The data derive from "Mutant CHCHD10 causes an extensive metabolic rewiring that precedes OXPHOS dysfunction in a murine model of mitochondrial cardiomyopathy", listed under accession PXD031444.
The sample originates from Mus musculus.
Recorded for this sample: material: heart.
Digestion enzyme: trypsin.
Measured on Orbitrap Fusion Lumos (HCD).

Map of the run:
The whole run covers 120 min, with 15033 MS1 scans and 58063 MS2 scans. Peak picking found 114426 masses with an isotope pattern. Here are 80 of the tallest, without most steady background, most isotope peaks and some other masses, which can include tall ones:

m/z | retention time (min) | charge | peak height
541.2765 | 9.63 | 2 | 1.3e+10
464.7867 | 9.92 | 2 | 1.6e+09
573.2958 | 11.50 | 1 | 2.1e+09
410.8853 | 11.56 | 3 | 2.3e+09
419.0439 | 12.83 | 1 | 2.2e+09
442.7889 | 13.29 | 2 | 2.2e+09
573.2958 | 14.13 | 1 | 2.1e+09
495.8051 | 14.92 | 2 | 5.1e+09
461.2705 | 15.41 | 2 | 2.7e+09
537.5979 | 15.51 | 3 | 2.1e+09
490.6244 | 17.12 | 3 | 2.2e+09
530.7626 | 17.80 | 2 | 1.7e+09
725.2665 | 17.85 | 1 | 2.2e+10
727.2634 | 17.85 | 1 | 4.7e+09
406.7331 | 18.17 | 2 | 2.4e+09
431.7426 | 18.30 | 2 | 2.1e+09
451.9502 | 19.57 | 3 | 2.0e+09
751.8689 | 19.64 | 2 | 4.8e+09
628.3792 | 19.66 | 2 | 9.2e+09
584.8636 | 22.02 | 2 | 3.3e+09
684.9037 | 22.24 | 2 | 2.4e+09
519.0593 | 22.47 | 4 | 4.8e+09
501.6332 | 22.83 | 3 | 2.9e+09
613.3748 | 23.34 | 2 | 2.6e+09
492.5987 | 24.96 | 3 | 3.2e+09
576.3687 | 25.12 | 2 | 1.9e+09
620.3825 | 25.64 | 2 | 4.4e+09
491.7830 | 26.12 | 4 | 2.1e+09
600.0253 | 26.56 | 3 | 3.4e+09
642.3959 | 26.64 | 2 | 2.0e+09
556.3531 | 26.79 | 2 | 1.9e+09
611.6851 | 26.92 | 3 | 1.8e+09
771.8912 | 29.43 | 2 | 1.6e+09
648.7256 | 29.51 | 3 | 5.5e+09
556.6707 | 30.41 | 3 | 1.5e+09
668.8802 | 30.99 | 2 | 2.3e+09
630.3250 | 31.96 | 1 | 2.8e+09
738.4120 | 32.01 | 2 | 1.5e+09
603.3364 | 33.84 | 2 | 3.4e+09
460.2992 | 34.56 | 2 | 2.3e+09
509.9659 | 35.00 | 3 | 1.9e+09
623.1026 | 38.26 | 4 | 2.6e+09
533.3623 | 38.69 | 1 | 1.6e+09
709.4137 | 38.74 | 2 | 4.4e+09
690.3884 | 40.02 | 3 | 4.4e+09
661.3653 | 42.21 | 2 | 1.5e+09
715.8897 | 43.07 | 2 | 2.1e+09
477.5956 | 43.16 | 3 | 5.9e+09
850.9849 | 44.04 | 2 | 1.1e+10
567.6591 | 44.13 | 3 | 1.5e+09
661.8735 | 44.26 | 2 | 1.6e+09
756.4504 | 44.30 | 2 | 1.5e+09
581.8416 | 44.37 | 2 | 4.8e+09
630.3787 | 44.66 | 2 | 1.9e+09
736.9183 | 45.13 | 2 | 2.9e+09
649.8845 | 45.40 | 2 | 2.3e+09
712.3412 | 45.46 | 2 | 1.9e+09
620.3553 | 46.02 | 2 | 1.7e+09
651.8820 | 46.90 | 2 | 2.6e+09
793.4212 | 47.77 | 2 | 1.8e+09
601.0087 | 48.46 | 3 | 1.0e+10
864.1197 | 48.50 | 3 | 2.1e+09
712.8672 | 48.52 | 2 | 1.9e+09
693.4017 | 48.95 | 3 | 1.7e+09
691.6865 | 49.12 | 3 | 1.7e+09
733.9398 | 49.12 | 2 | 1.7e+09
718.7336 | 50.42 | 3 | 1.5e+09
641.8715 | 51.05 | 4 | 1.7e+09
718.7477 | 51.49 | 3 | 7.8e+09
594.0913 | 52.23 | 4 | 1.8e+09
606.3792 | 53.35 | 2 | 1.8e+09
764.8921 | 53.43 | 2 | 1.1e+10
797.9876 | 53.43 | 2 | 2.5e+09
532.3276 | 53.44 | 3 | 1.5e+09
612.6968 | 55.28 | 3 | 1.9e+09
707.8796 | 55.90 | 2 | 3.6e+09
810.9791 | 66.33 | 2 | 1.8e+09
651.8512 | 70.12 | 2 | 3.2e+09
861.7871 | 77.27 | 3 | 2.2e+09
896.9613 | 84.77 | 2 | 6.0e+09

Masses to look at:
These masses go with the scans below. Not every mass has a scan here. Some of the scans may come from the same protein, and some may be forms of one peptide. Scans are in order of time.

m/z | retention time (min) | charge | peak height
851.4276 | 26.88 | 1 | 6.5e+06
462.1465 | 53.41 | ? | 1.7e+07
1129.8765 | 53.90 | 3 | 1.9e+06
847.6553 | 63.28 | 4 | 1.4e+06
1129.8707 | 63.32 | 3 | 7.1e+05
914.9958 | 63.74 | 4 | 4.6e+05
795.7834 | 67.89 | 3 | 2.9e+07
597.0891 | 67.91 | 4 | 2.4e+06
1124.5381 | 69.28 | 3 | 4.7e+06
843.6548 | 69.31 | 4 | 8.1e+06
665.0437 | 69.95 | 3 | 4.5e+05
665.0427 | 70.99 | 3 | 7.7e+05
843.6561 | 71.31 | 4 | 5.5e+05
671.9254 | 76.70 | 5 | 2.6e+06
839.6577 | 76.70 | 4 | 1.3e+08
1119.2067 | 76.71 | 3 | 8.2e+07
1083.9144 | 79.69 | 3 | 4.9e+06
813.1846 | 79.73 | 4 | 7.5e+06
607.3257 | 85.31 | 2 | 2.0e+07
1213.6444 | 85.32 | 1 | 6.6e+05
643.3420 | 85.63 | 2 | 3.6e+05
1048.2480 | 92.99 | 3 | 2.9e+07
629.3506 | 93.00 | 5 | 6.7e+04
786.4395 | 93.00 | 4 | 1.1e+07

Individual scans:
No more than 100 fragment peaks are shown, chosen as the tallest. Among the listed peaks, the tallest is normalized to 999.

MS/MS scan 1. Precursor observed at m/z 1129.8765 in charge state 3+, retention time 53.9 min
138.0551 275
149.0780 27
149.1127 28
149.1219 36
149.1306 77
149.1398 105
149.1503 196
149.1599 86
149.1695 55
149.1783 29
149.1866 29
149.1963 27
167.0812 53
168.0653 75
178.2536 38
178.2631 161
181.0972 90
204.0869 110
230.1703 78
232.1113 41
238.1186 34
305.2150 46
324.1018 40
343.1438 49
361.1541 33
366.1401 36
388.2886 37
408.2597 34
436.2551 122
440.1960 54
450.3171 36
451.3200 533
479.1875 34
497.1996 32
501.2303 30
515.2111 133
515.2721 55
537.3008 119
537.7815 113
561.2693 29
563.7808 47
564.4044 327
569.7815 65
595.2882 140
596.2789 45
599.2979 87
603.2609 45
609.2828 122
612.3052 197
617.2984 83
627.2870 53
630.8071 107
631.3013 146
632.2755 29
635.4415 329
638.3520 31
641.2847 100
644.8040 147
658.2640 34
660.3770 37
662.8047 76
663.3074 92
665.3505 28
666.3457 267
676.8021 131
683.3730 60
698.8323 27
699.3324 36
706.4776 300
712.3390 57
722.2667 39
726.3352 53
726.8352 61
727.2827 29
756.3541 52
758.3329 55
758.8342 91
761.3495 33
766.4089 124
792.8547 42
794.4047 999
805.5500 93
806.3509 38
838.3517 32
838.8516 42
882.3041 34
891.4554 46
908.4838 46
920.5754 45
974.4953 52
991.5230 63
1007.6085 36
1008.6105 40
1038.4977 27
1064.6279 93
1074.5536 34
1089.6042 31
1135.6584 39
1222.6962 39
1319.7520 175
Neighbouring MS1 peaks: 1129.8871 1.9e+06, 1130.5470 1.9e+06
Matched peaks: cleaved tag = 305.2150, int YC[Carbamidomethyl] = 324.1018, int C[Carbamidomethyl]VT-H2O = 343.1438, int C[Carbamidomethyl]VT = 361.1541, a1+ = 408.2597, b1+ = 436.2551, y1+ = 451.3200, int PSAGSD = 515.2111, b2+ = 537.3008, y2+ = 564.4044, y3+ = 635.4415, a3+ = 638.3520, y11++ = 660.3770, b3+ = 666.3457, y4+ = 706.4776, a4+ = 766.4089, b4+ = 794.4047, y5+ = 805.5500, b5+ = 891.4554, y6+ = 920.5754, b6-CH4SO+ = 974.4953, y7+ = 1007.6085, y7+ iso1 = 1008.6105, b6+ = 1038.4977, y8+ = 1064.6279, y9+ = 1135.6584, y10+ = 1222.6962, y11+ = 1319.7520
First choice: [TMTpro]-MTEQPM[Oxidation]M[Oxidation]C[Carbamidomethyl]AYC[Carbamidomethyl]VTEPSAGSDVAAIK[TMTpro]
Est. probability: 90%
Source protein: Medium-chain specific acyl-CoA dehydrogenase, mitochondrial (Acadm, P45952)

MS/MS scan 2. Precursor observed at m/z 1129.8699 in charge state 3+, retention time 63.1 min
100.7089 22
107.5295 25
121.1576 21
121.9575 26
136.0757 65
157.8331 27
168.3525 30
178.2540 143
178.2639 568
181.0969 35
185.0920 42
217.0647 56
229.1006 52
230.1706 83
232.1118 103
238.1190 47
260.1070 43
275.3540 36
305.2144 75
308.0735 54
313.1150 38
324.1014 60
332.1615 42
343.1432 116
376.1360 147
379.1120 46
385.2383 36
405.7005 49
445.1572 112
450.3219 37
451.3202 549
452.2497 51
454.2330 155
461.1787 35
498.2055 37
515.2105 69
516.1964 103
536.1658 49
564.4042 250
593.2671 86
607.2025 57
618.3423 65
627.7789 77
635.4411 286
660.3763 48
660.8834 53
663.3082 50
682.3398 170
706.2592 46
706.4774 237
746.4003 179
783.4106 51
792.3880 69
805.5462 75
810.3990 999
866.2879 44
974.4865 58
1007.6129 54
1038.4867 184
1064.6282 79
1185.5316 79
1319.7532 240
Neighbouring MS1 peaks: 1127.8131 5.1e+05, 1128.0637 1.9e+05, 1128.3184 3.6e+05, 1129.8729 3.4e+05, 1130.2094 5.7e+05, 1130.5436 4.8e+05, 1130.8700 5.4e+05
Same precursor as scan 1, but 9 min later. A modification may sit on another residue here, which would move the fragments between the two sites. Shared peaks include scan 1's y2+, y3+, y4+, y5+, y7+, y8+, y11+ and y11++.
Matched peaks: Imm-Y = 136.0757, int PS = 185.0920, int PM = 229.1006, int C[Carbamidomethyl]V-CO = 232.1118, int C[Carbamidomethyl]V = 260.1070, cleaved tag = 305.2144, int M[Oxidation]C[Carbamidomethyl] = 308.0735, int YC[Carbamidomethyl] = 324.1014, int PMM[Oxidation] = 376.1360, int M[Oxidation]C[Carbamidomethyl]A = 379.1120, y1+ = 451.3202, b1+ = 452.2497, int PSAGSD = 515.2105, int PMM[Oxidation]C[Carbamidomethyl] = 536.1658, y2+ = 564.4042, int PMM[Oxidation]C[Carbamidomethyl]A = 607.2025, b3-CH4SO+ = 618.3423, y3+ = 635.4411, y11++ = 660.3763, y11++ iso1 = 660.8834, b3+ = 682.3398, y4+ = 706.4774, b4-CH4SO+ = 746.4003, b4-H2O+ = 792.3880, y5+ = 805.5462, b4+ = 810.3990, y7+ = 1007.6129, b6+ = 1038.4867, y8+ = 1064.6282, b7+ = 1185.5316, y11+ = 1319.7532
First choice: [TMTpro]-M[Oxidation]TEQPMM[Oxidation]C[Carbamidomethyl]AYC[Carbamidomethyl]VTEPSAGSDVAAIK[TMTpro]
Est. probability: 95%
Source protein: Medium-chain specific acyl-CoA dehydrogenase, mitochondrial (Acadm, P45952)

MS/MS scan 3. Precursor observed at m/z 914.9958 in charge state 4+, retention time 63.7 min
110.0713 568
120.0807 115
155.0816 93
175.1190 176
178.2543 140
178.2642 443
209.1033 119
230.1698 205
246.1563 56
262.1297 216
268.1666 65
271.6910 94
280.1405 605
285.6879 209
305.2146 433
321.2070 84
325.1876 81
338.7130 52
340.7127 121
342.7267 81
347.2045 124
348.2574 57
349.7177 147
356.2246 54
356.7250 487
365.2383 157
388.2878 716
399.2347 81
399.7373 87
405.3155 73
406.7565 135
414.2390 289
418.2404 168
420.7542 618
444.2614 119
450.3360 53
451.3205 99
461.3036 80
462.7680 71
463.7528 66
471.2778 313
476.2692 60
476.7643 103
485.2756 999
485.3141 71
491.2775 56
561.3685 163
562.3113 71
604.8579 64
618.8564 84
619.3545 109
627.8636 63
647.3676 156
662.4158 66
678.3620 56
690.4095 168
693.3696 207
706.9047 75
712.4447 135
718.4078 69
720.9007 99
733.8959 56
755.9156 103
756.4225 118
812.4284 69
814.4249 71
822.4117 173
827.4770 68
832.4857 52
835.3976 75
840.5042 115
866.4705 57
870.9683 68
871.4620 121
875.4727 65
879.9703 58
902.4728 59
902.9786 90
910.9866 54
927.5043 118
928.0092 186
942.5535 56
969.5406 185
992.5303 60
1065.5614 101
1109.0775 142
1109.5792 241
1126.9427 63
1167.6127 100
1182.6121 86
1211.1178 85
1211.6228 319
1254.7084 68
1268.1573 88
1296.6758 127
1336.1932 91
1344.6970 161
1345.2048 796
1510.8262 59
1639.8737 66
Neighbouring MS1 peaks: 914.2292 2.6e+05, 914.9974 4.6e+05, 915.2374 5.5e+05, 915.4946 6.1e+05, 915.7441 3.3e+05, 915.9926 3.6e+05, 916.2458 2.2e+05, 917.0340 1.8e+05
Matched peaks: Imm-H = 110.0713, Imm-F = 120.0807, int PG = 155.0816, y1+ = 175.1190, int AH = 209.1033, y2+ = 246.1563, b3-H2O+ = 262.1297, int PGL = 268.1666, b3+ = 280.1405, cleaved tag = 305.2146, int PGLG = 325.1876, y3+ = 347.2045, b4++ = 356.7250, y4+ = 418.2404, b5++ = 420.7542, b6-H2O++ = 476.2692, b6-NH3++ = 476.7643, b6++ = 485.2756, int K[TMTpro]Q = 561.3685, b8++ = 562.3113, b9++ = 618.8564, y8-NH3++ = 619.3545, y8++ = 627.8636, b10++ = 647.3676, int K[TMTpro]QE = 690.4095, y6+ = 693.3696, b4+ = 712.4447, b11++ = 720.9007, y10++ = 755.9156, y10++ iso1 = 756.4225, y7+ = 822.4117, b5+ = 840.5042, y12++ = 870.9683, y12++ iso1 = 871.4620, b14++ = 902.4728, b14++ iso1 = 902.9786, y13++ = 927.5043, y13++ iso1 = 928.0092, b6+ = 969.5406, y15++ = 1065.5614, y16++ = 1109.0775, y16++ iso1 = 1109.5792, y17++ = 1182.6121, y18++ = 1211.1178, y8+ = 1254.7084, y21-NH3++ = 1336.1932, y21++ = 1344.6970, y10+ = 1510.8262, y11+ = 1639.8737
First choice: AAHK[TMTpro]QEPGLGFSFELTEQQK[TMTpro]EFQATAR
Est. probability: 90%
Source protein: Medium-chain specific acyl-CoA dehydrogenase, mitochondrial (Acadm, P45952)

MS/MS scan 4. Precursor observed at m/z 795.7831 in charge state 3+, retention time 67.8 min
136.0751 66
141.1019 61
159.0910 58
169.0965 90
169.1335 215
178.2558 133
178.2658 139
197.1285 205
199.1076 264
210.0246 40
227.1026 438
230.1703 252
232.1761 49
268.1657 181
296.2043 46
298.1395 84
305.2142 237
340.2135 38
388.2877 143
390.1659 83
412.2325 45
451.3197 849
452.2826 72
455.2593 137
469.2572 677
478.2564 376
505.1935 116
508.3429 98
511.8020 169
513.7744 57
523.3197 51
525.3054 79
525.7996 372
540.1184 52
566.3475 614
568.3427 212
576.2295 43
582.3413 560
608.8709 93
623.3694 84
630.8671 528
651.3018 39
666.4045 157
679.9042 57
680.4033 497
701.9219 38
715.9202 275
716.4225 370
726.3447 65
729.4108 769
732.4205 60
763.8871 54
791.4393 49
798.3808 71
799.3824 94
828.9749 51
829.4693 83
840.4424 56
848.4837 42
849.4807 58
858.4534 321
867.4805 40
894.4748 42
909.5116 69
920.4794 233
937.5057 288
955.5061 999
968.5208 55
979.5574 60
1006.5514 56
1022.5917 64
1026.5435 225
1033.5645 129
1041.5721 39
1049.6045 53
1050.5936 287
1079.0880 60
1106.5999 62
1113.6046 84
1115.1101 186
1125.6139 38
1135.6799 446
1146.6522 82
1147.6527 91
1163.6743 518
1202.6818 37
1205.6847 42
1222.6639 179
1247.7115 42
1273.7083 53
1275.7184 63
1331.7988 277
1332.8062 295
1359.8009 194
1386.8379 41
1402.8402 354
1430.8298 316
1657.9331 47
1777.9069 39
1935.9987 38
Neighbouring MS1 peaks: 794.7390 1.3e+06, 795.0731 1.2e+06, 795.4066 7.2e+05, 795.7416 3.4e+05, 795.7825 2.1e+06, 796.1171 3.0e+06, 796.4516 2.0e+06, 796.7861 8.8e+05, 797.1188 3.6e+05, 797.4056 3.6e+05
Matched peaks: Imm-Y = 136.0751, int AP-CO = 141.1019, int AP = 169.0965, int PV-CO = 169.1335, int PV = 197.1285, int PE-CO = 199.1076, int PE = 227.1026, int PVA = 268.1657, int APE = 298.1395, cleaved tag = 305.2142, b3++ = 340.2135, int PEY = 390.1659, y1+ = 451.3197, b1+ = 452.2826, b5++ = 469.2572, y5++ = 478.2564, int PEYD = 505.1935, y6++ = 513.7744, b2+ = 523.3197, b6++ = 525.7996, y2+ = 566.3475, b7++ = 582.3413, b8++ = 630.8671, b9++ = 680.4033, b10++ = 715.9202, b10++ iso1 = 716.4225, y3+ = 729.4108, b4-NH3+ = 791.4393, b12++ = 828.9749, b12++ iso1 = 829.4693, y4-H2O+ = 840.4424, y4+ = 858.4534, a5+ = 909.5116, b5-NH3+ = 920.4794, b5+ = 937.5057, y5+ = 955.5061, a6+ = 1022.5917, y6+ = 1026.5435, b6-NH3+ = 1033.5645, b6+ = 1050.5936, y7+ = 1125.6139, a7+ = 1135.6799, b7-NH3+ = 1146.6522, b7-NH3+ iso1 = 1147.6527, b7+ = 1163.6743, y8+ = 1222.6639, a9+ = 1331.7988, a9+ iso1 = 1332.8062, b9+ = 1359.8009, a10+ = 1402.8402, b10+ = 1430.8298
First choice: [TMTpro]-FAREEIIPVAPEYDK[TMTpro]
Est. probability: 99%
Source protein: Medium-chain specific acyl-CoA dehydrogenase, mitochondrial (Acadm, P45952)

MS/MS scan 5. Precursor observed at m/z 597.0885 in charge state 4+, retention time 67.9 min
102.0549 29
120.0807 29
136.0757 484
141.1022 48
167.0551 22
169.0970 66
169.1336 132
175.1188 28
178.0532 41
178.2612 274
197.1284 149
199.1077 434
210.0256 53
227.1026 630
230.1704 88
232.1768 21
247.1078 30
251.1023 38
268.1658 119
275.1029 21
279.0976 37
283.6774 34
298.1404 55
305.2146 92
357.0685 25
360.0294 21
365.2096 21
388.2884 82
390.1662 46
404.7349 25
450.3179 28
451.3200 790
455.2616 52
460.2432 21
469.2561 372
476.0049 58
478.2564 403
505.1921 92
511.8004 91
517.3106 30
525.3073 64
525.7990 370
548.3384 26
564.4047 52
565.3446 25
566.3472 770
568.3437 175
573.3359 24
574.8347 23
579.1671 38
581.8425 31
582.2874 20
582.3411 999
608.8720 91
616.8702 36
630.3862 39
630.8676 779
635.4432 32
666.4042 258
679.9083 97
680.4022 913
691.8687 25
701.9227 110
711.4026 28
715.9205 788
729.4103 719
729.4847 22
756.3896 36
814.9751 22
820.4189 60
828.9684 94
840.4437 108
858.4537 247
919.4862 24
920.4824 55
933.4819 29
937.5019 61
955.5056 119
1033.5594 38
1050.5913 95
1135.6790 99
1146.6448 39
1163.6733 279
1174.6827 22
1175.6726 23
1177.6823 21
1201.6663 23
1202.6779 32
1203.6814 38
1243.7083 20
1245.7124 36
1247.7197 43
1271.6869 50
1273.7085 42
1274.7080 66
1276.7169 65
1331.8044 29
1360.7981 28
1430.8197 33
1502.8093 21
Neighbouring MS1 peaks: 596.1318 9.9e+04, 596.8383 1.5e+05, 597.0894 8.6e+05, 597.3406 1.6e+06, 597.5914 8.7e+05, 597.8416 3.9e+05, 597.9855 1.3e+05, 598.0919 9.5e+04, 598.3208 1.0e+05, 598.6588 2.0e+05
Same neutral mass as scan 4, at another charge and at about the same time. Shared peaks include that scan's b10++, b12++, y1+, y2+, y3+, y4+, y5+ and y5++.
Matched peaks: Imm-E = 102.0549, Imm-F = 120.0807, Imm-Y = 136.0757, int AP-CO = 141.1022, int AP = 169.0970, int PV-CO = 169.1336, int PV = 197.1284, int PE-CO = 199.1077, int PE = 227.1026, int YD-CO = 251.1023, int PVA = 268.1658, int YD = 279.0976, y2++ = 283.6774, int APE = 298.1404, cleaved tag = 305.2146, y3++ = 365.2096, int PEY = 390.1662, b4++ = 404.7349, y1+ = 451.3200, b5++ = 469.2561, y5++ = 478.2564, int PEYD = 505.1921, b6++ = 525.7990, y2-H2O+ = 548.3384, y2+ = 566.3472, b7-H2O++ = 573.3359, b7++ = 582.3411, b8++ = 630.8676, b9++ = 680.4022, y3-H2O+ = 711.4026, b10++ = 715.9205, y3+ = 729.4103, b12++ = 828.9684, y4-H2O+ = 840.4437, y4+ = 858.4537, b5-NH3+ = 920.4824, b5+ = 937.5019, y5+ = 955.5056, b6-NH3+ = 1033.5594, b6+ = 1050.5913, a7+ = 1135.6790, b7-NH3+ = 1146.6448, b7+ = 1163.6733, b8-NH3+ = 1243.7083
First choice: [TMTpro]-FAREEIIPVAPEYDK[TMTpro]
Est. probability: 99%
Source protein: Medium-chain specific acyl-CoA dehydrogenase, mitochondrial (Acadm, P45952)

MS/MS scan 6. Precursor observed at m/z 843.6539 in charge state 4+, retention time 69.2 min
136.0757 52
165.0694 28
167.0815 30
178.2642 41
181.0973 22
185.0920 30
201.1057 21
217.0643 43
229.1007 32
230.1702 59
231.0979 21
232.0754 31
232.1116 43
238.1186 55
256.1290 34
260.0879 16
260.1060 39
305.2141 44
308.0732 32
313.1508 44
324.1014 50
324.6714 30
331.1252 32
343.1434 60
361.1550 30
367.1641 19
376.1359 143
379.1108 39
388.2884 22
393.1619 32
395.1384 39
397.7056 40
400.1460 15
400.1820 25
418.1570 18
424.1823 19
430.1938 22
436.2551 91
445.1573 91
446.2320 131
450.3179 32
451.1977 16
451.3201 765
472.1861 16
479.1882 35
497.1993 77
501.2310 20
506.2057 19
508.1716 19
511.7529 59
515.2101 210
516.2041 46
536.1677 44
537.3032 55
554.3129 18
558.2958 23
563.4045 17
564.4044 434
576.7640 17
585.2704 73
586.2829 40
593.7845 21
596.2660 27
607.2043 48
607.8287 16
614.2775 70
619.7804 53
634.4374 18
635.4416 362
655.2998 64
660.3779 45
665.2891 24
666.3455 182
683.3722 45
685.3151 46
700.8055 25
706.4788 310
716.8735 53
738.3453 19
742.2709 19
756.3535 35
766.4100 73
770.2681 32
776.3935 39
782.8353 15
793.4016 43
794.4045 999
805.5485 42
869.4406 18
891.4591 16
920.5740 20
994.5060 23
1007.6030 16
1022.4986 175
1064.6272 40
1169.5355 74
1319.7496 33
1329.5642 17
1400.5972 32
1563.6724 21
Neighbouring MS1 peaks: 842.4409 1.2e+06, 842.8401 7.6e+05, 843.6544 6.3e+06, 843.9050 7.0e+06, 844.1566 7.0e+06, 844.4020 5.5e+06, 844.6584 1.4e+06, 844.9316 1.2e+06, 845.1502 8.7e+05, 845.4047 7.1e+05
Relative to scan 2, this peptide measures about 16.00 Da lighter. Recurring here: that scan's y2+, y3+, y4+, y5+, y7+, y8+, y11+ and y11++. Shifted by that mass: that scan's b1+ to 436.2551, b3+ to 666.3455, b4+ to 794.4045, b6+ to 1022.4986, b7+ to 1169.5355.
Matched peaks: Imm-Y = 136.0757, int PS-H2O = 167.0815, int PS = 185.0920, int PM-CO = 201.1057, int PM = 229.1007, int TE = 231.0979, int C[Carbamidomethyl]A = 232.0754, int C[Carbamidomethyl]V-CO = 232.1116, int PSA-H2O = 238.1186, int PSA = 256.1290, int GSD = 260.0879, int C[Carbamidomethyl]V = 260.1060, cleaved tag = 305.2141, int M[Oxidation]C[Carbamidomethyl] = 308.0732, int PSAG = 313.1508, int YC[Carbamidomethyl] = 324.1014, int AGSD = 331.1252, int C[Carbamidomethyl]VT-H2O = 343.1434, int C[Carbamidomethyl]VT = 361.1550, int PMM[Oxidation] = 376.1359, int M[Oxidation]C[Carbamidomethyl]A = 379.1108, int C[Carbamidomethyl]AY = 395.1384, int PSAGS = 400.1820, b1+ = 436.2551, y1+ = 451.3201, int PSAGSD = 515.2101, int PMM[Oxidation]C[Carbamidomethyl] = 536.1677, b2+ = 537.3032, y2+ = 564.4044, int PMM[Oxidation]C[Carbamidomethyl]A = 607.2043, y3+ = 635.4416, y11++ = 660.3779, b3+ = 666.3455, y4+ = 706.4788, a4+ = 766.4100, int PMM[Oxidation]C[Carbamidomethyl]AY = 770.2681, b4-H2O+ = 776.3935, b4+ = 794.4045, y5+ = 805.5485, b5+ = 891.4591, y6+ = 920.5740, a6+ = 994.5060, y7+ = 1007.6030, b6+ = 1022.4986, y8+ = 1064.6272, b7+ = 1169.5355, y11+ = 1319.7496, b8+ = 1329.5642, b9+ = 1400.5972, b10+ = 1563.6724
First choice: [TMTpro]-MTEQPMM[Oxidation]C[Carbamidomethyl]AYC[Carbamidomethyl]VTEPSAGSDVAAIK[TMTpro]
Est. probability: 99%
Source protein: Medium-chain specific acyl-CoA dehydrogenase, mitochondrial (Acadm, P45952)

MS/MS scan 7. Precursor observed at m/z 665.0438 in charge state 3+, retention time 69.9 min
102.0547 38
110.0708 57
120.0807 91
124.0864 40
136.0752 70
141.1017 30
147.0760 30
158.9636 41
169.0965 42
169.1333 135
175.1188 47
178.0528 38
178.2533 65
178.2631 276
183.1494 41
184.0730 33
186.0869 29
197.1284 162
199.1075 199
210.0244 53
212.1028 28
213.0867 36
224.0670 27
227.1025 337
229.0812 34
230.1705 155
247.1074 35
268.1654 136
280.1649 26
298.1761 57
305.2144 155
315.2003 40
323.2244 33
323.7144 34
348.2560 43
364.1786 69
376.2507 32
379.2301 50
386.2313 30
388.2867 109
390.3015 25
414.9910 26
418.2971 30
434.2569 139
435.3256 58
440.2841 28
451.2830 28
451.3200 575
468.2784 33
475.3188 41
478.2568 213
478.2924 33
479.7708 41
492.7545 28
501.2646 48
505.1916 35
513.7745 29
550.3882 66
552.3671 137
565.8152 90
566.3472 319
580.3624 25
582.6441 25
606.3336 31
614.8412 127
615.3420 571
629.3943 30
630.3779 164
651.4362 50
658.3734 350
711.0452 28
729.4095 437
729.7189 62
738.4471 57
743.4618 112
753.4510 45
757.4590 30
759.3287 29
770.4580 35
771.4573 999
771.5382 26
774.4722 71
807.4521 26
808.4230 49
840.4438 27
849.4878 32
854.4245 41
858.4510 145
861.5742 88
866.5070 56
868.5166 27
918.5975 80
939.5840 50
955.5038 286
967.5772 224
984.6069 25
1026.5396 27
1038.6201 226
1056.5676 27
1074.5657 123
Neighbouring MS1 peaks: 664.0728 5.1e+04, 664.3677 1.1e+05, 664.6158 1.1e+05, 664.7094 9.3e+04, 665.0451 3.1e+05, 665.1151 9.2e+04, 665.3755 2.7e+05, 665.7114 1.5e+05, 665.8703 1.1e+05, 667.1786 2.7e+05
Against scan 5, this peptide measures about 392.22 Da lighter. The peaks in common include that scan's y1+, y2+, y3+, y4+, y5+ and y5++. Moved by the same mass: scan 5's b6+ to 658.3734 (b3+ here), b7+ to 771.4573 (b4+ here).
Matched peaks: Imm-E = 102.0547, Imm-Y = 136.0752, int AP-CO = 141.1017, int AP = 169.0965, int PV-CO = 169.1333, int PV = 197.1284, int PE-CO = 199.1075, int PE = 227.1025, int PVA = 268.1654, cleaved tag = 305.2144, b1+ = 434.2569, y1+ = 451.3200, y5++ = 478.2568, int PEYD = 505.1916, y6++ = 513.7745, y2+ = 566.3472, a3+ = 630.3779, b3+ = 658.3734, y3+ = 729.4095, a4+ = 743.4618, b4-H2O+ = 753.4510, b4+ = 771.4573, y4-H2O+ = 840.4438, y4+ = 858.4510, b5+ = 868.5166, a6+ = 939.5840, y5+ = 955.5038, b6+ = 967.5772, y6+ = 1026.5396, b7+ = 1038.6201
First choice: [TMTpro]-EE[Dehydrated]IIPVAPEYDK[TMTpro]
Est. probability: 85%
Source protein: Medium-chain specific acyl-CoA dehydrogenase, mitochondrial (Acadm, P45952)

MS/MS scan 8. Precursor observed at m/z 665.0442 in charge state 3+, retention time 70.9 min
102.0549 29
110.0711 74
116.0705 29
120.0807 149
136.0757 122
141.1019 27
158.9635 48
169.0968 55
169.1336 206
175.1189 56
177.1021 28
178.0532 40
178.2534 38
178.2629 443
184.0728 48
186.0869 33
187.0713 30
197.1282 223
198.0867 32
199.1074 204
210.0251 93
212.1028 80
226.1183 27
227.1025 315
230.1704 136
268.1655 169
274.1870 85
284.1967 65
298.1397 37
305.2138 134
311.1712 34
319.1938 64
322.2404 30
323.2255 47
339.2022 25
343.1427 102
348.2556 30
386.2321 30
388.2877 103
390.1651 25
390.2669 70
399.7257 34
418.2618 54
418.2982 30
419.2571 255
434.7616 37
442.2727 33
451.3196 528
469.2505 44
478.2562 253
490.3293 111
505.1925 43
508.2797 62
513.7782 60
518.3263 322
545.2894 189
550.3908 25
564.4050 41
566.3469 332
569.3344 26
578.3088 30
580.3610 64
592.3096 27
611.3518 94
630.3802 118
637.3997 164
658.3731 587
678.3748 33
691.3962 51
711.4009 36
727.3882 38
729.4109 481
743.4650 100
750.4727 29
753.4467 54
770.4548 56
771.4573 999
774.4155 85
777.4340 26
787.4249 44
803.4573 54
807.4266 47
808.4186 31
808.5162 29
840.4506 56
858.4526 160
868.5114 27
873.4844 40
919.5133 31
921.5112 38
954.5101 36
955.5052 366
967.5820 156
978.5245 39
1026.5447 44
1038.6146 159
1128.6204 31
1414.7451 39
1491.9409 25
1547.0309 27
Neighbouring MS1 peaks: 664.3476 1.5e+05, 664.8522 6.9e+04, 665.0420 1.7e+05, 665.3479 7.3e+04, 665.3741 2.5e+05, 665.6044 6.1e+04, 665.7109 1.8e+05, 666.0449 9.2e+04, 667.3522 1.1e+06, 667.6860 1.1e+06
Matched peaks: Imm-E = 102.0549, Imm-Y = 136.0757, int AP-CO = 141.1019, int AP = 169.0968, int PV-CO = 169.1336, int PV = 197.1282, int PE-CO = 199.1074, int PE = 227.1025, int PVA = 268.1655, int APE = 298.1397, cleaved tag = 305.2138, int PEY = 390.1651, y1+ = 451.3196, y5-H2O++ = 469.2505, y5++ = 478.2562, int PEYD = 505.1925, y6++ = 513.7782, b2+ = 545.2894, y2+ = 566.3469, a3+ = 630.3802, b3+ = 658.3731, y3-H2O+ = 711.4009, y3+ = 729.4109, a4+ = 743.4650, b4-H2O+ = 753.4467, b4+ = 771.4573, y4+ = 858.4526, b5+ = 868.5114, y5+ = 955.5052, b6+ = 967.5820, y6+ = 1026.5447, b7+ = 1038.6146
First choice: [TMTpro]-E[Dehydrated]EIIPVAPEYDK[TMTpro]
Est. probability: 45%
Could also be: [TMTpro]-EE[Dehydrated]IIPVAPEYDK[TMTpro] (prob. 45%)
Source protein: Medium-chain specific acyl-CoA dehydrogenase, mitochondrial (Acadm, P45952)

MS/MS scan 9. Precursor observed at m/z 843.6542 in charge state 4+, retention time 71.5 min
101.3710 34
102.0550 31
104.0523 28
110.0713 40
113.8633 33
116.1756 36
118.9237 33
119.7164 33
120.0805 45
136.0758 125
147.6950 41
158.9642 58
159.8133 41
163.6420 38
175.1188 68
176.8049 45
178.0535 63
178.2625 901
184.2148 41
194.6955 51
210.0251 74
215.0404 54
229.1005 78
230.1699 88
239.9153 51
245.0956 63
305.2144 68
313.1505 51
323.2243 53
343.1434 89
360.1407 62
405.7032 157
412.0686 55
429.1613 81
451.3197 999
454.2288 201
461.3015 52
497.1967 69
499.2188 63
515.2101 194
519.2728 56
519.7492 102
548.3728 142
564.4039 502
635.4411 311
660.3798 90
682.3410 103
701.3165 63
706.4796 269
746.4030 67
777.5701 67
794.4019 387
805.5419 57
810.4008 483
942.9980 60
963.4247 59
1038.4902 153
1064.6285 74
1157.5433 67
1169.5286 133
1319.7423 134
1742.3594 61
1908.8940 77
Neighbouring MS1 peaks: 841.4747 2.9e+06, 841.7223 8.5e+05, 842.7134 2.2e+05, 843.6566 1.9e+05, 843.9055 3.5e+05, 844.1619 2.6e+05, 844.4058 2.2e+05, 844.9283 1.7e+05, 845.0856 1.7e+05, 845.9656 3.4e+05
The same precursor as scan 6, but 2 min later. A modification may sit on another residue here, which would move the fragments between the two sites. Recurring here: that scan's y1+, y2+, y3+, y4+, y5+, y8+, y11+ and y11++.
Matched peaks: Imm-E = 102.0550, Imm-M = 104.0523, Imm-Y = 136.0758, int PM = 229.1005, cleaved tag = 305.2144, int PSAG = 313.1505, int PMM = 360.1407, y1+ = 451.3197, int PSAGSD = 515.2101, y2+ = 564.4039, y3+ = 635.4411, y11++ = 660.3798, b3+ = 682.3410, y4+ = 706.4796, b4-CH4SO+ = 746.4030, y5+ = 805.5419, b4+ = 810.4008, b6+ = 1038.4902, y8+ = 1064.6285, b7+ = 1169.5286, y11+ = 1319.7423
First choice: [TMTpro]-M[Oxidation]TEQPMMC[Carbamidomethyl]AYC[Carbamidomethyl]VTEPSAGSDVAAIK[TMTpro]
Est. probability: 90%
Source protein: Medium-chain specific acyl-CoA dehydrogenase, mitochondrial (Acadm, P45952)

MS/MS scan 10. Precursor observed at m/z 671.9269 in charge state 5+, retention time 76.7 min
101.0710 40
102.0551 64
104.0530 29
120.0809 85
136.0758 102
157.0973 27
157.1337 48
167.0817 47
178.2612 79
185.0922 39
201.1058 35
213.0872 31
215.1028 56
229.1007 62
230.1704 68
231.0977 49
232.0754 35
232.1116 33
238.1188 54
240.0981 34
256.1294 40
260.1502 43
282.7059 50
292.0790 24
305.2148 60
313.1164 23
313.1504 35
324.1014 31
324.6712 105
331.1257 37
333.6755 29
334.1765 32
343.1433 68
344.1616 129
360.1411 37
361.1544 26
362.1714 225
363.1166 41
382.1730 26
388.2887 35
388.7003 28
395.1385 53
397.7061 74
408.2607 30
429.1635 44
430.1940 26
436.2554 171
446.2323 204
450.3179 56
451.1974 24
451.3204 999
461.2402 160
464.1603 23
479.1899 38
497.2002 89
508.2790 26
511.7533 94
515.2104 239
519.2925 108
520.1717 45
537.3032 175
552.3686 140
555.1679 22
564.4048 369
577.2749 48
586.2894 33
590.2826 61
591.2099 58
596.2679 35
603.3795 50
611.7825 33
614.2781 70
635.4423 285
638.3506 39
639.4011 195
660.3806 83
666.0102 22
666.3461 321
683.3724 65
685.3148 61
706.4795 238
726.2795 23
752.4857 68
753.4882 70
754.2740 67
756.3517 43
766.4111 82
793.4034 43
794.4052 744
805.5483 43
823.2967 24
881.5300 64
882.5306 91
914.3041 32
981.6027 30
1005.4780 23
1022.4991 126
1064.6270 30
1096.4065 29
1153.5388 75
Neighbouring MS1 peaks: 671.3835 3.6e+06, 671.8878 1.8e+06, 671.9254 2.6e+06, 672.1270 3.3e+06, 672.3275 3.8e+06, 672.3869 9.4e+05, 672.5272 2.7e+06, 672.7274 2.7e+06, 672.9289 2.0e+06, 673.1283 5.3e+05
Relative to scan 6, the neutral mass is about 15.99 Da lighter. Recurring here: that scan's b6+, y1+, y2+, y3+, y4+, y5+, y8+ and y11++. Moved by the same mass: that scan's b7+ to 1153.5388.
Matched peaks: Imm-Q = 101.0710, Imm-E = 102.0551, Imm-M = 104.0530, Imm-Y = 136.0758, int PS-CO = 157.0973, int PS-H2O = 167.0817, int PS = 185.0922, int PM-CO = 201.1058, int TE-H2O = 213.0872, int DV = 215.1028, int PM = 229.1007, int TE = 231.0977, int C[Carbamidomethyl]A = 232.0754, int PSA-H2O = 238.1188, int PSA = 256.1294, y2++ = 282.7059, int MC[Carbamidomethyl] = 292.0790, cleaved tag = 305.2148, int PSAG = 313.1504, int YC[Carbamidomethyl] = 324.1014, int AGSD = 331.1257, int C[Carbamidomethyl]VT-H2O = 343.1433, int PMM = 360.1411, int C[Carbamidomethyl]VT = 361.1544, int MC[Carbamidomethyl]A = 363.1166, int C[Carbamidomethyl]AY = 395.1385, a1+ = 408.2607, b1+ = 436.2554, y1+ = 451.3204, int PSAGSD = 515.2104, b2-H2O+ = 519.2925, int PMMC[Carbamidomethyl] = 520.1717, b2+ = 537.3032, int C[Carbamidomethyl]AYC[Carbamidomethyl] = 555.1679, y2+ = 564.4048, int PMMC[Carbamidomethyl]A = 591.2099, y3+ = 635.4423, a3+ = 638.3506, y11++ = 660.3806, b3+ = 666.3461, y4+ = 706.4795, int PMMC[Carbamidomethyl]AY = 754.2740, a4+ = 766.4111, b4+ = 794.4052, y5+ = 805.5483, b6-NH3+ = 1005.4780, b6+ = 1022.4991, y8+ = 1064.6270, b7+ = 1153.5388
First choice: [TMTpro]-MTEQPMMC[Carbamidomethyl]AYC[Carbamidomethyl]VTEPSAGSDVAAIK[TMTpro]
Est. probability: 99%
Source protein: Medium-chain specific acyl-CoA dehydrogenase, mitochondrial (Acadm, P45952)

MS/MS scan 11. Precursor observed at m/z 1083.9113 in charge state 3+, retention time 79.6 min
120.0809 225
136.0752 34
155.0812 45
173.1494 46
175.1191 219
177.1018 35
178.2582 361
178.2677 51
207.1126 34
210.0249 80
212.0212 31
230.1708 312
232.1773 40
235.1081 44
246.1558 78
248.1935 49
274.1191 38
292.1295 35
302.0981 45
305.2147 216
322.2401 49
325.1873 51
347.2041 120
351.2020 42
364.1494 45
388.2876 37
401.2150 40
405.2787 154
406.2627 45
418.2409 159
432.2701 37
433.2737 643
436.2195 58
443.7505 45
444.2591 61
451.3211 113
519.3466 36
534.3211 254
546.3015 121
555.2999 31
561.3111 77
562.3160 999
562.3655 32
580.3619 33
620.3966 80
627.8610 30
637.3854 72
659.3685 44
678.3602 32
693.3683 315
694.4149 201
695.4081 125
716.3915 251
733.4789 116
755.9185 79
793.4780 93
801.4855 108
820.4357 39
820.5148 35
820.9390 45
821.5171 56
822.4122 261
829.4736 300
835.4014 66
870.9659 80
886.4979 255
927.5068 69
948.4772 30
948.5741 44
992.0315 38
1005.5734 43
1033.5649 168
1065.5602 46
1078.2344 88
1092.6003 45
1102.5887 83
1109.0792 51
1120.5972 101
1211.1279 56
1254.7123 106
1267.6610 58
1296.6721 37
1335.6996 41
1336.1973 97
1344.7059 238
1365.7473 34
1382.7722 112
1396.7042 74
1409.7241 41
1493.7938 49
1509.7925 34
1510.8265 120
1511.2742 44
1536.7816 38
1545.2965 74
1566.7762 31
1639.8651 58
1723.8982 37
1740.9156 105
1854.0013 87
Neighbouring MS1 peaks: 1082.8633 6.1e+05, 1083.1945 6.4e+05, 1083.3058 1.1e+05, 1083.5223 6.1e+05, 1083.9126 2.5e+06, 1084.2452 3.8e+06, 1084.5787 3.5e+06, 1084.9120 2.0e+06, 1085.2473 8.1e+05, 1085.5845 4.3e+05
Compared with scan 3, the neutral mass is about 407.24 Da lighter. Recurring here: that scan's y10++, y11+, y12++, y13++, y15++, y16++, y18++ and y21++. Shifted by that mass: scan 3's b5+ to 433.2737 (b1+ here).
Matched peaks: Imm-F = 120.0809, int PG = 155.0812, y1+ = 175.1191, int FS-CO = 207.1126, int FS = 235.1081, y2+ = 246.1558, int GFS-H2O = 274.1191, int GFS = 292.1295, cleaved tag = 305.2147, int PGLG = 325.1873, y3+ = 347.2041, int SFE = 364.1494, y4-NH3+ = 401.2150, a1+ = 405.2787, y4+ = 418.2409, b1+ = 433.2737, a2+ = 534.3211, y5+ = 546.3015, b2+ = 562.3160, y8++ = 627.8610, b3+ = 659.3685, y6+ = 693.3683, b4+ = 716.3915, y10++ = 755.9185, y11++ = 820.4357, y11++ iso1 = 820.9390, y7+ = 822.4122, b5+ = 829.4736, y12++ = 870.9659, b6+ = 886.4979, y13++ = 927.5068, y14++ = 992.0315, a7+ = 1005.5734, b7+ = 1033.5649, y15++ = 1065.5602, precursor-NH3+++ = 1078.2344, a8+ = 1092.6003, b8-H2O+ = 1102.5887, y16++ = 1109.0792, b8+ = 1120.5972, y18++ = 1211.1279, y8+ = 1254.7123, b9+ = 1267.6610, y21-H2O++ = 1335.6996, y21-NH3++ = 1336.1973, y21++ = 1344.7059, y9-NH3+ = 1365.7473, y9+ = 1382.7722, b10+ = 1396.7042, y10-NH3+ = 1493.7938, b11+ = 1509.7925, y10+ = 1510.8265, y11+ = 1639.8651, y12-NH3+ = 1723.8982, y12+ = 1740.9156, y13+ = 1854.0013
First choice: [TMTpro]-QEPGLGFSFELTEQQK[TMTpro]EFQATAR
Est. probability: 99%
Source protein: Medium-chain specific acyl-CoA dehydrogenase, mitochondrial (Acadm, P45952)

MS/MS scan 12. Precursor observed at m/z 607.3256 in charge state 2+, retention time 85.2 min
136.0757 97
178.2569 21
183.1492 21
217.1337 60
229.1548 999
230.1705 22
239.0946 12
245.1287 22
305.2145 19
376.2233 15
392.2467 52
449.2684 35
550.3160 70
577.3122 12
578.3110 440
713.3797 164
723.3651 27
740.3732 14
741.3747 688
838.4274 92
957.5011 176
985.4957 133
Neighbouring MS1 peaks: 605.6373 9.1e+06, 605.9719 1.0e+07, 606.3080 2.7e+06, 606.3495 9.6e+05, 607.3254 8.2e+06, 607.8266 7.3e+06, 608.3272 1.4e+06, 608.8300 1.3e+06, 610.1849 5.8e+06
Matched peaks: Imm-Y = 136.0757, int PF-CO = 217.1337, y2+ = 229.1548, int PF = 245.1287, cleaved tag = 305.2145, y3+ = 376.2233, b1+ = 392.2467, b2+ = 449.2684, a3+ = 550.3160, b3+ = 578.3110, a4+ = 713.3797, b4-H2O+ = 723.3651, b4+ = 741.3747, b5+ = 838.4274, a6+ = 957.5011, b6+ = 985.4957
First choice: [TMTpro]-SGEYPFPL
Est. probability: 99%
Source protein: Medium-chain specific acyl-CoA dehydrogenase, mitochondrial (Acadm, P45952)

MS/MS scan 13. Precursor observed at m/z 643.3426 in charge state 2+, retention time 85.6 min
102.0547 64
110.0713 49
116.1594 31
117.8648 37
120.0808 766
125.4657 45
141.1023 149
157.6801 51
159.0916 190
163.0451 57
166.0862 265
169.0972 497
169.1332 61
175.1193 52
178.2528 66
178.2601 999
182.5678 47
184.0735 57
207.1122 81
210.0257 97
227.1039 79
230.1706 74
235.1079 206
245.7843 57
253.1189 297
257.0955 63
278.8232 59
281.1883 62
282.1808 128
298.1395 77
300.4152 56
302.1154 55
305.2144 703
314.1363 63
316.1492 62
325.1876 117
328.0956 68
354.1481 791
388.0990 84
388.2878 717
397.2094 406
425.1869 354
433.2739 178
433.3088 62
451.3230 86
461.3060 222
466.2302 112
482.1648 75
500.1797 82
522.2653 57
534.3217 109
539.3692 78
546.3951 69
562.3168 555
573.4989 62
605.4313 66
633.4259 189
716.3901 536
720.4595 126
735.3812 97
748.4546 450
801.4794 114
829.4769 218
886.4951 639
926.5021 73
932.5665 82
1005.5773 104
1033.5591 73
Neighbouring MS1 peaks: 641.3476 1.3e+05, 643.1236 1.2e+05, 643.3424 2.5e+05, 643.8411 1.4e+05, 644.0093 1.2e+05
Compared with scan 11, the neutral mass is about 1964.04 Da lighter. Shared peaks include that scan's b1+, b2+, b4+, b5+, b6+ and b7+.
Matched peaks: Imm-E = 102.0547, Imm-F = 120.0808, y1+ = 166.0862, y2-H2O+ = 235.1079, y2+ = 253.1189, cleaved tag = 305.2144, int PGLG = 325.1876, int EPGL = 397.2094, b1+ = 433.2739, a2+ = 534.3217, b2+ = 562.3168, b4+ = 716.3901, a5+ = 801.4794, b5+ = 829.4769, b6+ = 886.4951, b7+ = 1033.5591
First choice: [TMTpro]-QEPGLGFSF
Est. probability: 99%
Source protein: Medium-chain specific acyl-CoA dehydrogenase, mitochondrial (Acadm, P45952)

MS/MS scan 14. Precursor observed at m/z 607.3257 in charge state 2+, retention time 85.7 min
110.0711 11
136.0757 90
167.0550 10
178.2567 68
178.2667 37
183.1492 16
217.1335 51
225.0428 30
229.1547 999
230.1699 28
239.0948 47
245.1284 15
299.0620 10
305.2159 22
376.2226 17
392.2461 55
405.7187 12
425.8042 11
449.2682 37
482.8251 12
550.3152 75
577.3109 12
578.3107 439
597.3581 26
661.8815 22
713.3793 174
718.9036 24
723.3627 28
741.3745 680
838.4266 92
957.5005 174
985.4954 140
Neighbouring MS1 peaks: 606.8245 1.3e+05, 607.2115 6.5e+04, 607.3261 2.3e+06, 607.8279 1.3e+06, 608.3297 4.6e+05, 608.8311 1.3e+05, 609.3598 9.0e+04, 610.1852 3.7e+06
The same precursor as scan 12. Recurring here: that scan's b1+, b2+, b3+, b4+, b5+, b6+, y2+ and y3+.
Matched peaks: Imm-Y = 136.0757, int PF-CO = 217.1335, y2+ = 229.1547, int PF = 245.1284, cleaved tag = 305.2159, y3+ = 376.2226, b1+ = 392.2461, b2+ = 449.2682, a3+ = 550.3152, b3+ = 578.3107, a4+ = 713.3793, b4-H2O+ = 723.3627, b4+ = 741.3745, b5+ = 838.4266, a6+ = 957.5005, b6+ = 985.4954
First choice: [TMTpro]-SGEYPFPL
Est. probability: 99%
Source protein: Medium-chain specific acyl-CoA dehydrogenase, mitochondrial (Acadm, P45952)

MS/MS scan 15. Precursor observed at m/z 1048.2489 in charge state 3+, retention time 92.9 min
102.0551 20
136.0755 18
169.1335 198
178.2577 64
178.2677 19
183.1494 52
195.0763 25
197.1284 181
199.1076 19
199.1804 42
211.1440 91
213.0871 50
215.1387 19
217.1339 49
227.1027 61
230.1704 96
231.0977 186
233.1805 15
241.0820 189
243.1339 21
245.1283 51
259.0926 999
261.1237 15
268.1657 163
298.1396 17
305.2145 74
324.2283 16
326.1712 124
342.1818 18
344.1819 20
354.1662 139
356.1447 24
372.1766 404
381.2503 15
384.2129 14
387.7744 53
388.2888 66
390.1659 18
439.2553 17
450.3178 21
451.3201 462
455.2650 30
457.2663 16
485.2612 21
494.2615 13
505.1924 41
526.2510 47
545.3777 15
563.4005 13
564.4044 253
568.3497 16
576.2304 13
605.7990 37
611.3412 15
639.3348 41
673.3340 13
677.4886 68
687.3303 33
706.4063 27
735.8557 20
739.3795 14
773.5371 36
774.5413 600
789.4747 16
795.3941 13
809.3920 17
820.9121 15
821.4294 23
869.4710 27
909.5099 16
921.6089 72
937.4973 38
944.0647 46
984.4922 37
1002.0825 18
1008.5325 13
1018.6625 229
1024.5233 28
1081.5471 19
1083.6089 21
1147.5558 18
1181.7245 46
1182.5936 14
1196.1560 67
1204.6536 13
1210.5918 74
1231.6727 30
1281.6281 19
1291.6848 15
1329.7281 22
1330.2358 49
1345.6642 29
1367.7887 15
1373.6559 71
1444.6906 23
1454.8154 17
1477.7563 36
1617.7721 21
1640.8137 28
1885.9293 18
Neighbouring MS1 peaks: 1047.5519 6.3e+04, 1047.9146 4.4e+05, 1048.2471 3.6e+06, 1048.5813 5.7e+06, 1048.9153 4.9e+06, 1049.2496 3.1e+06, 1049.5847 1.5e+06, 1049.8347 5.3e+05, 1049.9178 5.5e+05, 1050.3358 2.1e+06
Matched peaks: a1+ = 102.0551, Imm-Y = 136.0755, int PV-CO = 169.1335, int IP-CO = 183.1494, int PV = 197.1284, int PE-CO = 199.1076, int IP = 211.1440, int EI-CO = 215.1387, int PF-CO = 217.1339, int PE = 227.1027, a2+ = 231.0977, b2-H2O+ = 241.0820, int EI = 243.1339, int PF = 245.1283, b2+ = 259.0926, int YP = 261.1237, int PVA = 268.1657, int APE = 298.1396, cleaved tag = 305.2145, int IIP = 324.2283, int PFP = 342.1818, a3+ = 344.1819, b3-H2O+ = 354.1662, b3+ = 372.1766, int IPVA = 381.2503, y4++ = 387.7744, int PEY = 390.1659, y1+ = 451.3201, int PFPL = 455.2650, a4+ = 457.2663, b4+ = 485.2612, int PVAPE = 494.2615, int PEYD = 505.1924, y2+ = 564.4044, int PFPLI = 568.3497, y3+ = 677.4886, int K[TMTpro]SGE = 706.4063, y4+ = 774.5413, y5+ = 921.6089, int PEYDK[TMTpro] = 937.4973, y11++ = 944.0647, y6+ = 1018.6625, int PEYDK[TMTpro]S = 1024.5233, y7+ = 1181.7245, y15++ = 1196.1560, y16++ = 1231.6727, y18++ = 1329.7281, y18++ iso1 = 1330.2358, y9+ = 1367.7887, y10+ = 1454.8154
First choice: EEIIPVAPEYDK[TMTpro]SGEYPFPLIK[TMTpro]
Est. probability: 99%
Source protein: Medium-chain specific acyl-CoA dehydrogenase, mitochondrial (Acadm, P45952)

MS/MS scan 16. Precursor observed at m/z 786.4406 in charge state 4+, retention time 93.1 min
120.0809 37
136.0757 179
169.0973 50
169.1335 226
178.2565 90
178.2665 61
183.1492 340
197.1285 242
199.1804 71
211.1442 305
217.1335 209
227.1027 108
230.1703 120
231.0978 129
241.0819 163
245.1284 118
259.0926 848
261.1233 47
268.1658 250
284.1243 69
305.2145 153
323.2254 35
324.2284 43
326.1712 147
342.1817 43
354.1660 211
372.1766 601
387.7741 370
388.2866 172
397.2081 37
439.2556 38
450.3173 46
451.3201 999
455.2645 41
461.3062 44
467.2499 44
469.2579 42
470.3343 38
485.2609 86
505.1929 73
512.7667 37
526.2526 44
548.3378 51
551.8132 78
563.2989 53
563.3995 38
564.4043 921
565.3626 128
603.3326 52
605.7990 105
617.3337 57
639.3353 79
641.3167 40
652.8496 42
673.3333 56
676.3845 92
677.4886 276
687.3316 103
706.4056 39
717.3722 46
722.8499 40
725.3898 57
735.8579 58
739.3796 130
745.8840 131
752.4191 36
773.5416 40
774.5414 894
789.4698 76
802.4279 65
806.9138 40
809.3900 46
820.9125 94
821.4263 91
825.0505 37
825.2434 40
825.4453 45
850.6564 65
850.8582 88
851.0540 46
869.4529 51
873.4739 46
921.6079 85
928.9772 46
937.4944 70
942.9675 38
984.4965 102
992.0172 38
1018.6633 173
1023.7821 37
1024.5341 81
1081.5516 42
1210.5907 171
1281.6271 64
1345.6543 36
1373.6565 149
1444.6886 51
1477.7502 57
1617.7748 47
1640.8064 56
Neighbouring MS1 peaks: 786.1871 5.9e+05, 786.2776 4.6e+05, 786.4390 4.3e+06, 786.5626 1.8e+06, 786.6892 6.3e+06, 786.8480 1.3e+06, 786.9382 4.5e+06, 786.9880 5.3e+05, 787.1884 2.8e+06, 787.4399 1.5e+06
Same neutral mass as scan 15, at another charge and at about the same time. Shared peaks include that scan's b4+, y1+, y2+, y3+, y4+, y4++, y5+ and y6+.
Matched peaks: Imm-F = 120.0809, Imm-Y = 136.0757, int AP = 169.0973, int PV-CO = 169.1335, int IP-CO = 183.1492, int PV = 197.1285, int IP = 211.1442, int PF-CO = 217.1335, int PE = 227.1027, a2+ = 231.0978, b2-H2O+ = 241.0819, int PF = 245.1284, b2+ = 259.0926, int YP = 261.1233, int PVA = 268.1658, cleaved tag = 305.2145, int IIP = 324.2284, int PFP = 342.1817, b3-H2O+ = 354.1660, b3+ = 372.1766, y4++ = 387.7741, int VAPE = 397.2081, y1+ = 451.3201, int PFPL = 455.2645, y5++ = 461.3062, b4-H2O+ = 467.2499, b4+ = 485.2609, int PEYD = 505.1929, int DK[TMTpro] = 548.3378, y2+ = 564.4043, y3+ = 677.4886, int K[TMTpro]SGE = 706.4056, b7+ = 752.4191, y4+ = 774.5414, y5+ = 921.6079, int PEYDK[TMTpro] = 937.4944, y6+ = 1018.6633, int PEYDK[TMTpro]S = 1024.5341
First choice: EEIIPVAPEYDK[TMTpro]SGEYPFPLIK[TMTpro]
Est. probability: 90%
Source protein: Medium-chain specific acyl-CoA dehydrogenase, mitochondrial (Acadm, P45952)

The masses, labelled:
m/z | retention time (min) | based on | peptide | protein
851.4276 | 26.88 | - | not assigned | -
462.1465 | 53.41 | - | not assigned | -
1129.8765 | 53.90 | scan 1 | [TMTpro]-MTEQPM[Oxidation]M[Oxidation]C[Carbamidomethyl]AYC[Carbamidomethyl]VTEPSAGSDVAAIK[TMTpro] | Acadm
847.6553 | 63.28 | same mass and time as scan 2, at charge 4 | [TMTpro]-M[Oxidation]TEQPMM[Oxidation]C[Carbamidomethyl]AYC[Carbamidomethyl]VTEPSAGSDVAAIK[TMTpro] | Acadm
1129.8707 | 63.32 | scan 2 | [TMTpro]-M[Oxidation]TEQPMM[Oxidation]C[Carbamidomethyl]AYC[Carbamidomethyl]VTEPSAGSDVAAIK[TMTpro] | Acadm
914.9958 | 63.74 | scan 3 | AAHK[TMTpro]QEPGLGFSFELTEQQK[TMTpro]EFQATAR | Acadm
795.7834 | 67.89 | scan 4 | [TMTpro]-FAREEIIPVAPEYDK[TMTpro] | Acadm
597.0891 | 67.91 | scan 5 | [TMTpro]-FAREEIIPVAPEYDK[TMTpro] | Acadm
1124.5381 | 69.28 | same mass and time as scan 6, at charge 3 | [TMTpro]-MTEQPMM[Oxidation]C[Carbamidomethyl]AYC[Carbamidomethyl]VTEPSAGSDVAAIK[TMTpro] | Acadm
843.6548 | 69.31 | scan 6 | [TMTpro]-MTEQPMM[Oxidation]C[Carbamidomethyl]AYC[Carbamidomethyl]VTEPSAGSDVAAIK[TMTpro] | Acadm
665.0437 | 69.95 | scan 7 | [TMTpro]-EE[Dehydrated]IIPVAPEYDK[TMTpro] | Acadm
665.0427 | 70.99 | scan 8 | [TMTpro]-E[Dehydrated]EIIPVAPEYDK[TMTpro] (site uncertain) | Acadm
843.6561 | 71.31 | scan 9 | [TMTpro]-M[Oxidation]TEQPMMC[Carbamidomethyl]AYC[Carbamidomethyl]VTEPSAGSDVAAIK[TMTpro] | Acadm
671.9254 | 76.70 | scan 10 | [TMTpro]-MTEQPMMC[Carbamidomethyl]AYC[Carbamidomethyl]VTEPSAGSDVAAIK[TMTpro] | Acadm
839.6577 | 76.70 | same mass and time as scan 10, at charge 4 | [TMTpro]-MTEQPMMC[Carbamidomethyl]AYC[Carbamidomethyl]VTEPSAGSDVAAIK[TMTpro] | Acadm
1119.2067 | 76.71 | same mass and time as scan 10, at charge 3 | [TMTpro]-MTEQPMMC[Carbamidomethyl]AYC[Carbamidomethyl]VTEPSAGSDVAAIK[TMTpro] | Acadm
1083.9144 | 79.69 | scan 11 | [TMTpro]-QEPGLGFSFELTEQQK[TMTpro]EFQATAR | Acadm
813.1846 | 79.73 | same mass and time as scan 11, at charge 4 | [TMTpro]-QEPGLGFSFELTEQQK[TMTpro]EFQATAR | Acadm
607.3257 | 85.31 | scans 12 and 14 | [TMTpro]-SGEYPFPL | Acadm
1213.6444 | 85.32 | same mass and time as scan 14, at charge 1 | [TMTpro]-SGEYPFPL | Acadm
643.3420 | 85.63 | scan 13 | [TMTpro]-QEPGLGFSF | Acadm
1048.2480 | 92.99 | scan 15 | EEIIPVAPEYDK[TMTpro]SGEYPFPLIK[TMTpro] | Acadm
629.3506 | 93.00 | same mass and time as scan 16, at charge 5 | EEIIPVAPEYDK[TMTpro]SGEYPFPLIK[TMTpro] | Acadm
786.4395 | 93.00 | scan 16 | EEIIPVAPEYDK[TMTpro]SGEYPFPLIK[TMTpro] | Acadm

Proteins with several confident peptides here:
- Scans 1, 2, 3, 4, 5, 6, 7, 8, 9, 10, 11, 12, 13, 14, 15 and 16: 8 peptides of Medium-chain specific acyl-CoA dehydrogenase, mitochondrial (Acadm, P45952). These scans cover residues 27-53, 55-79 and 149-173 of its 421 residues.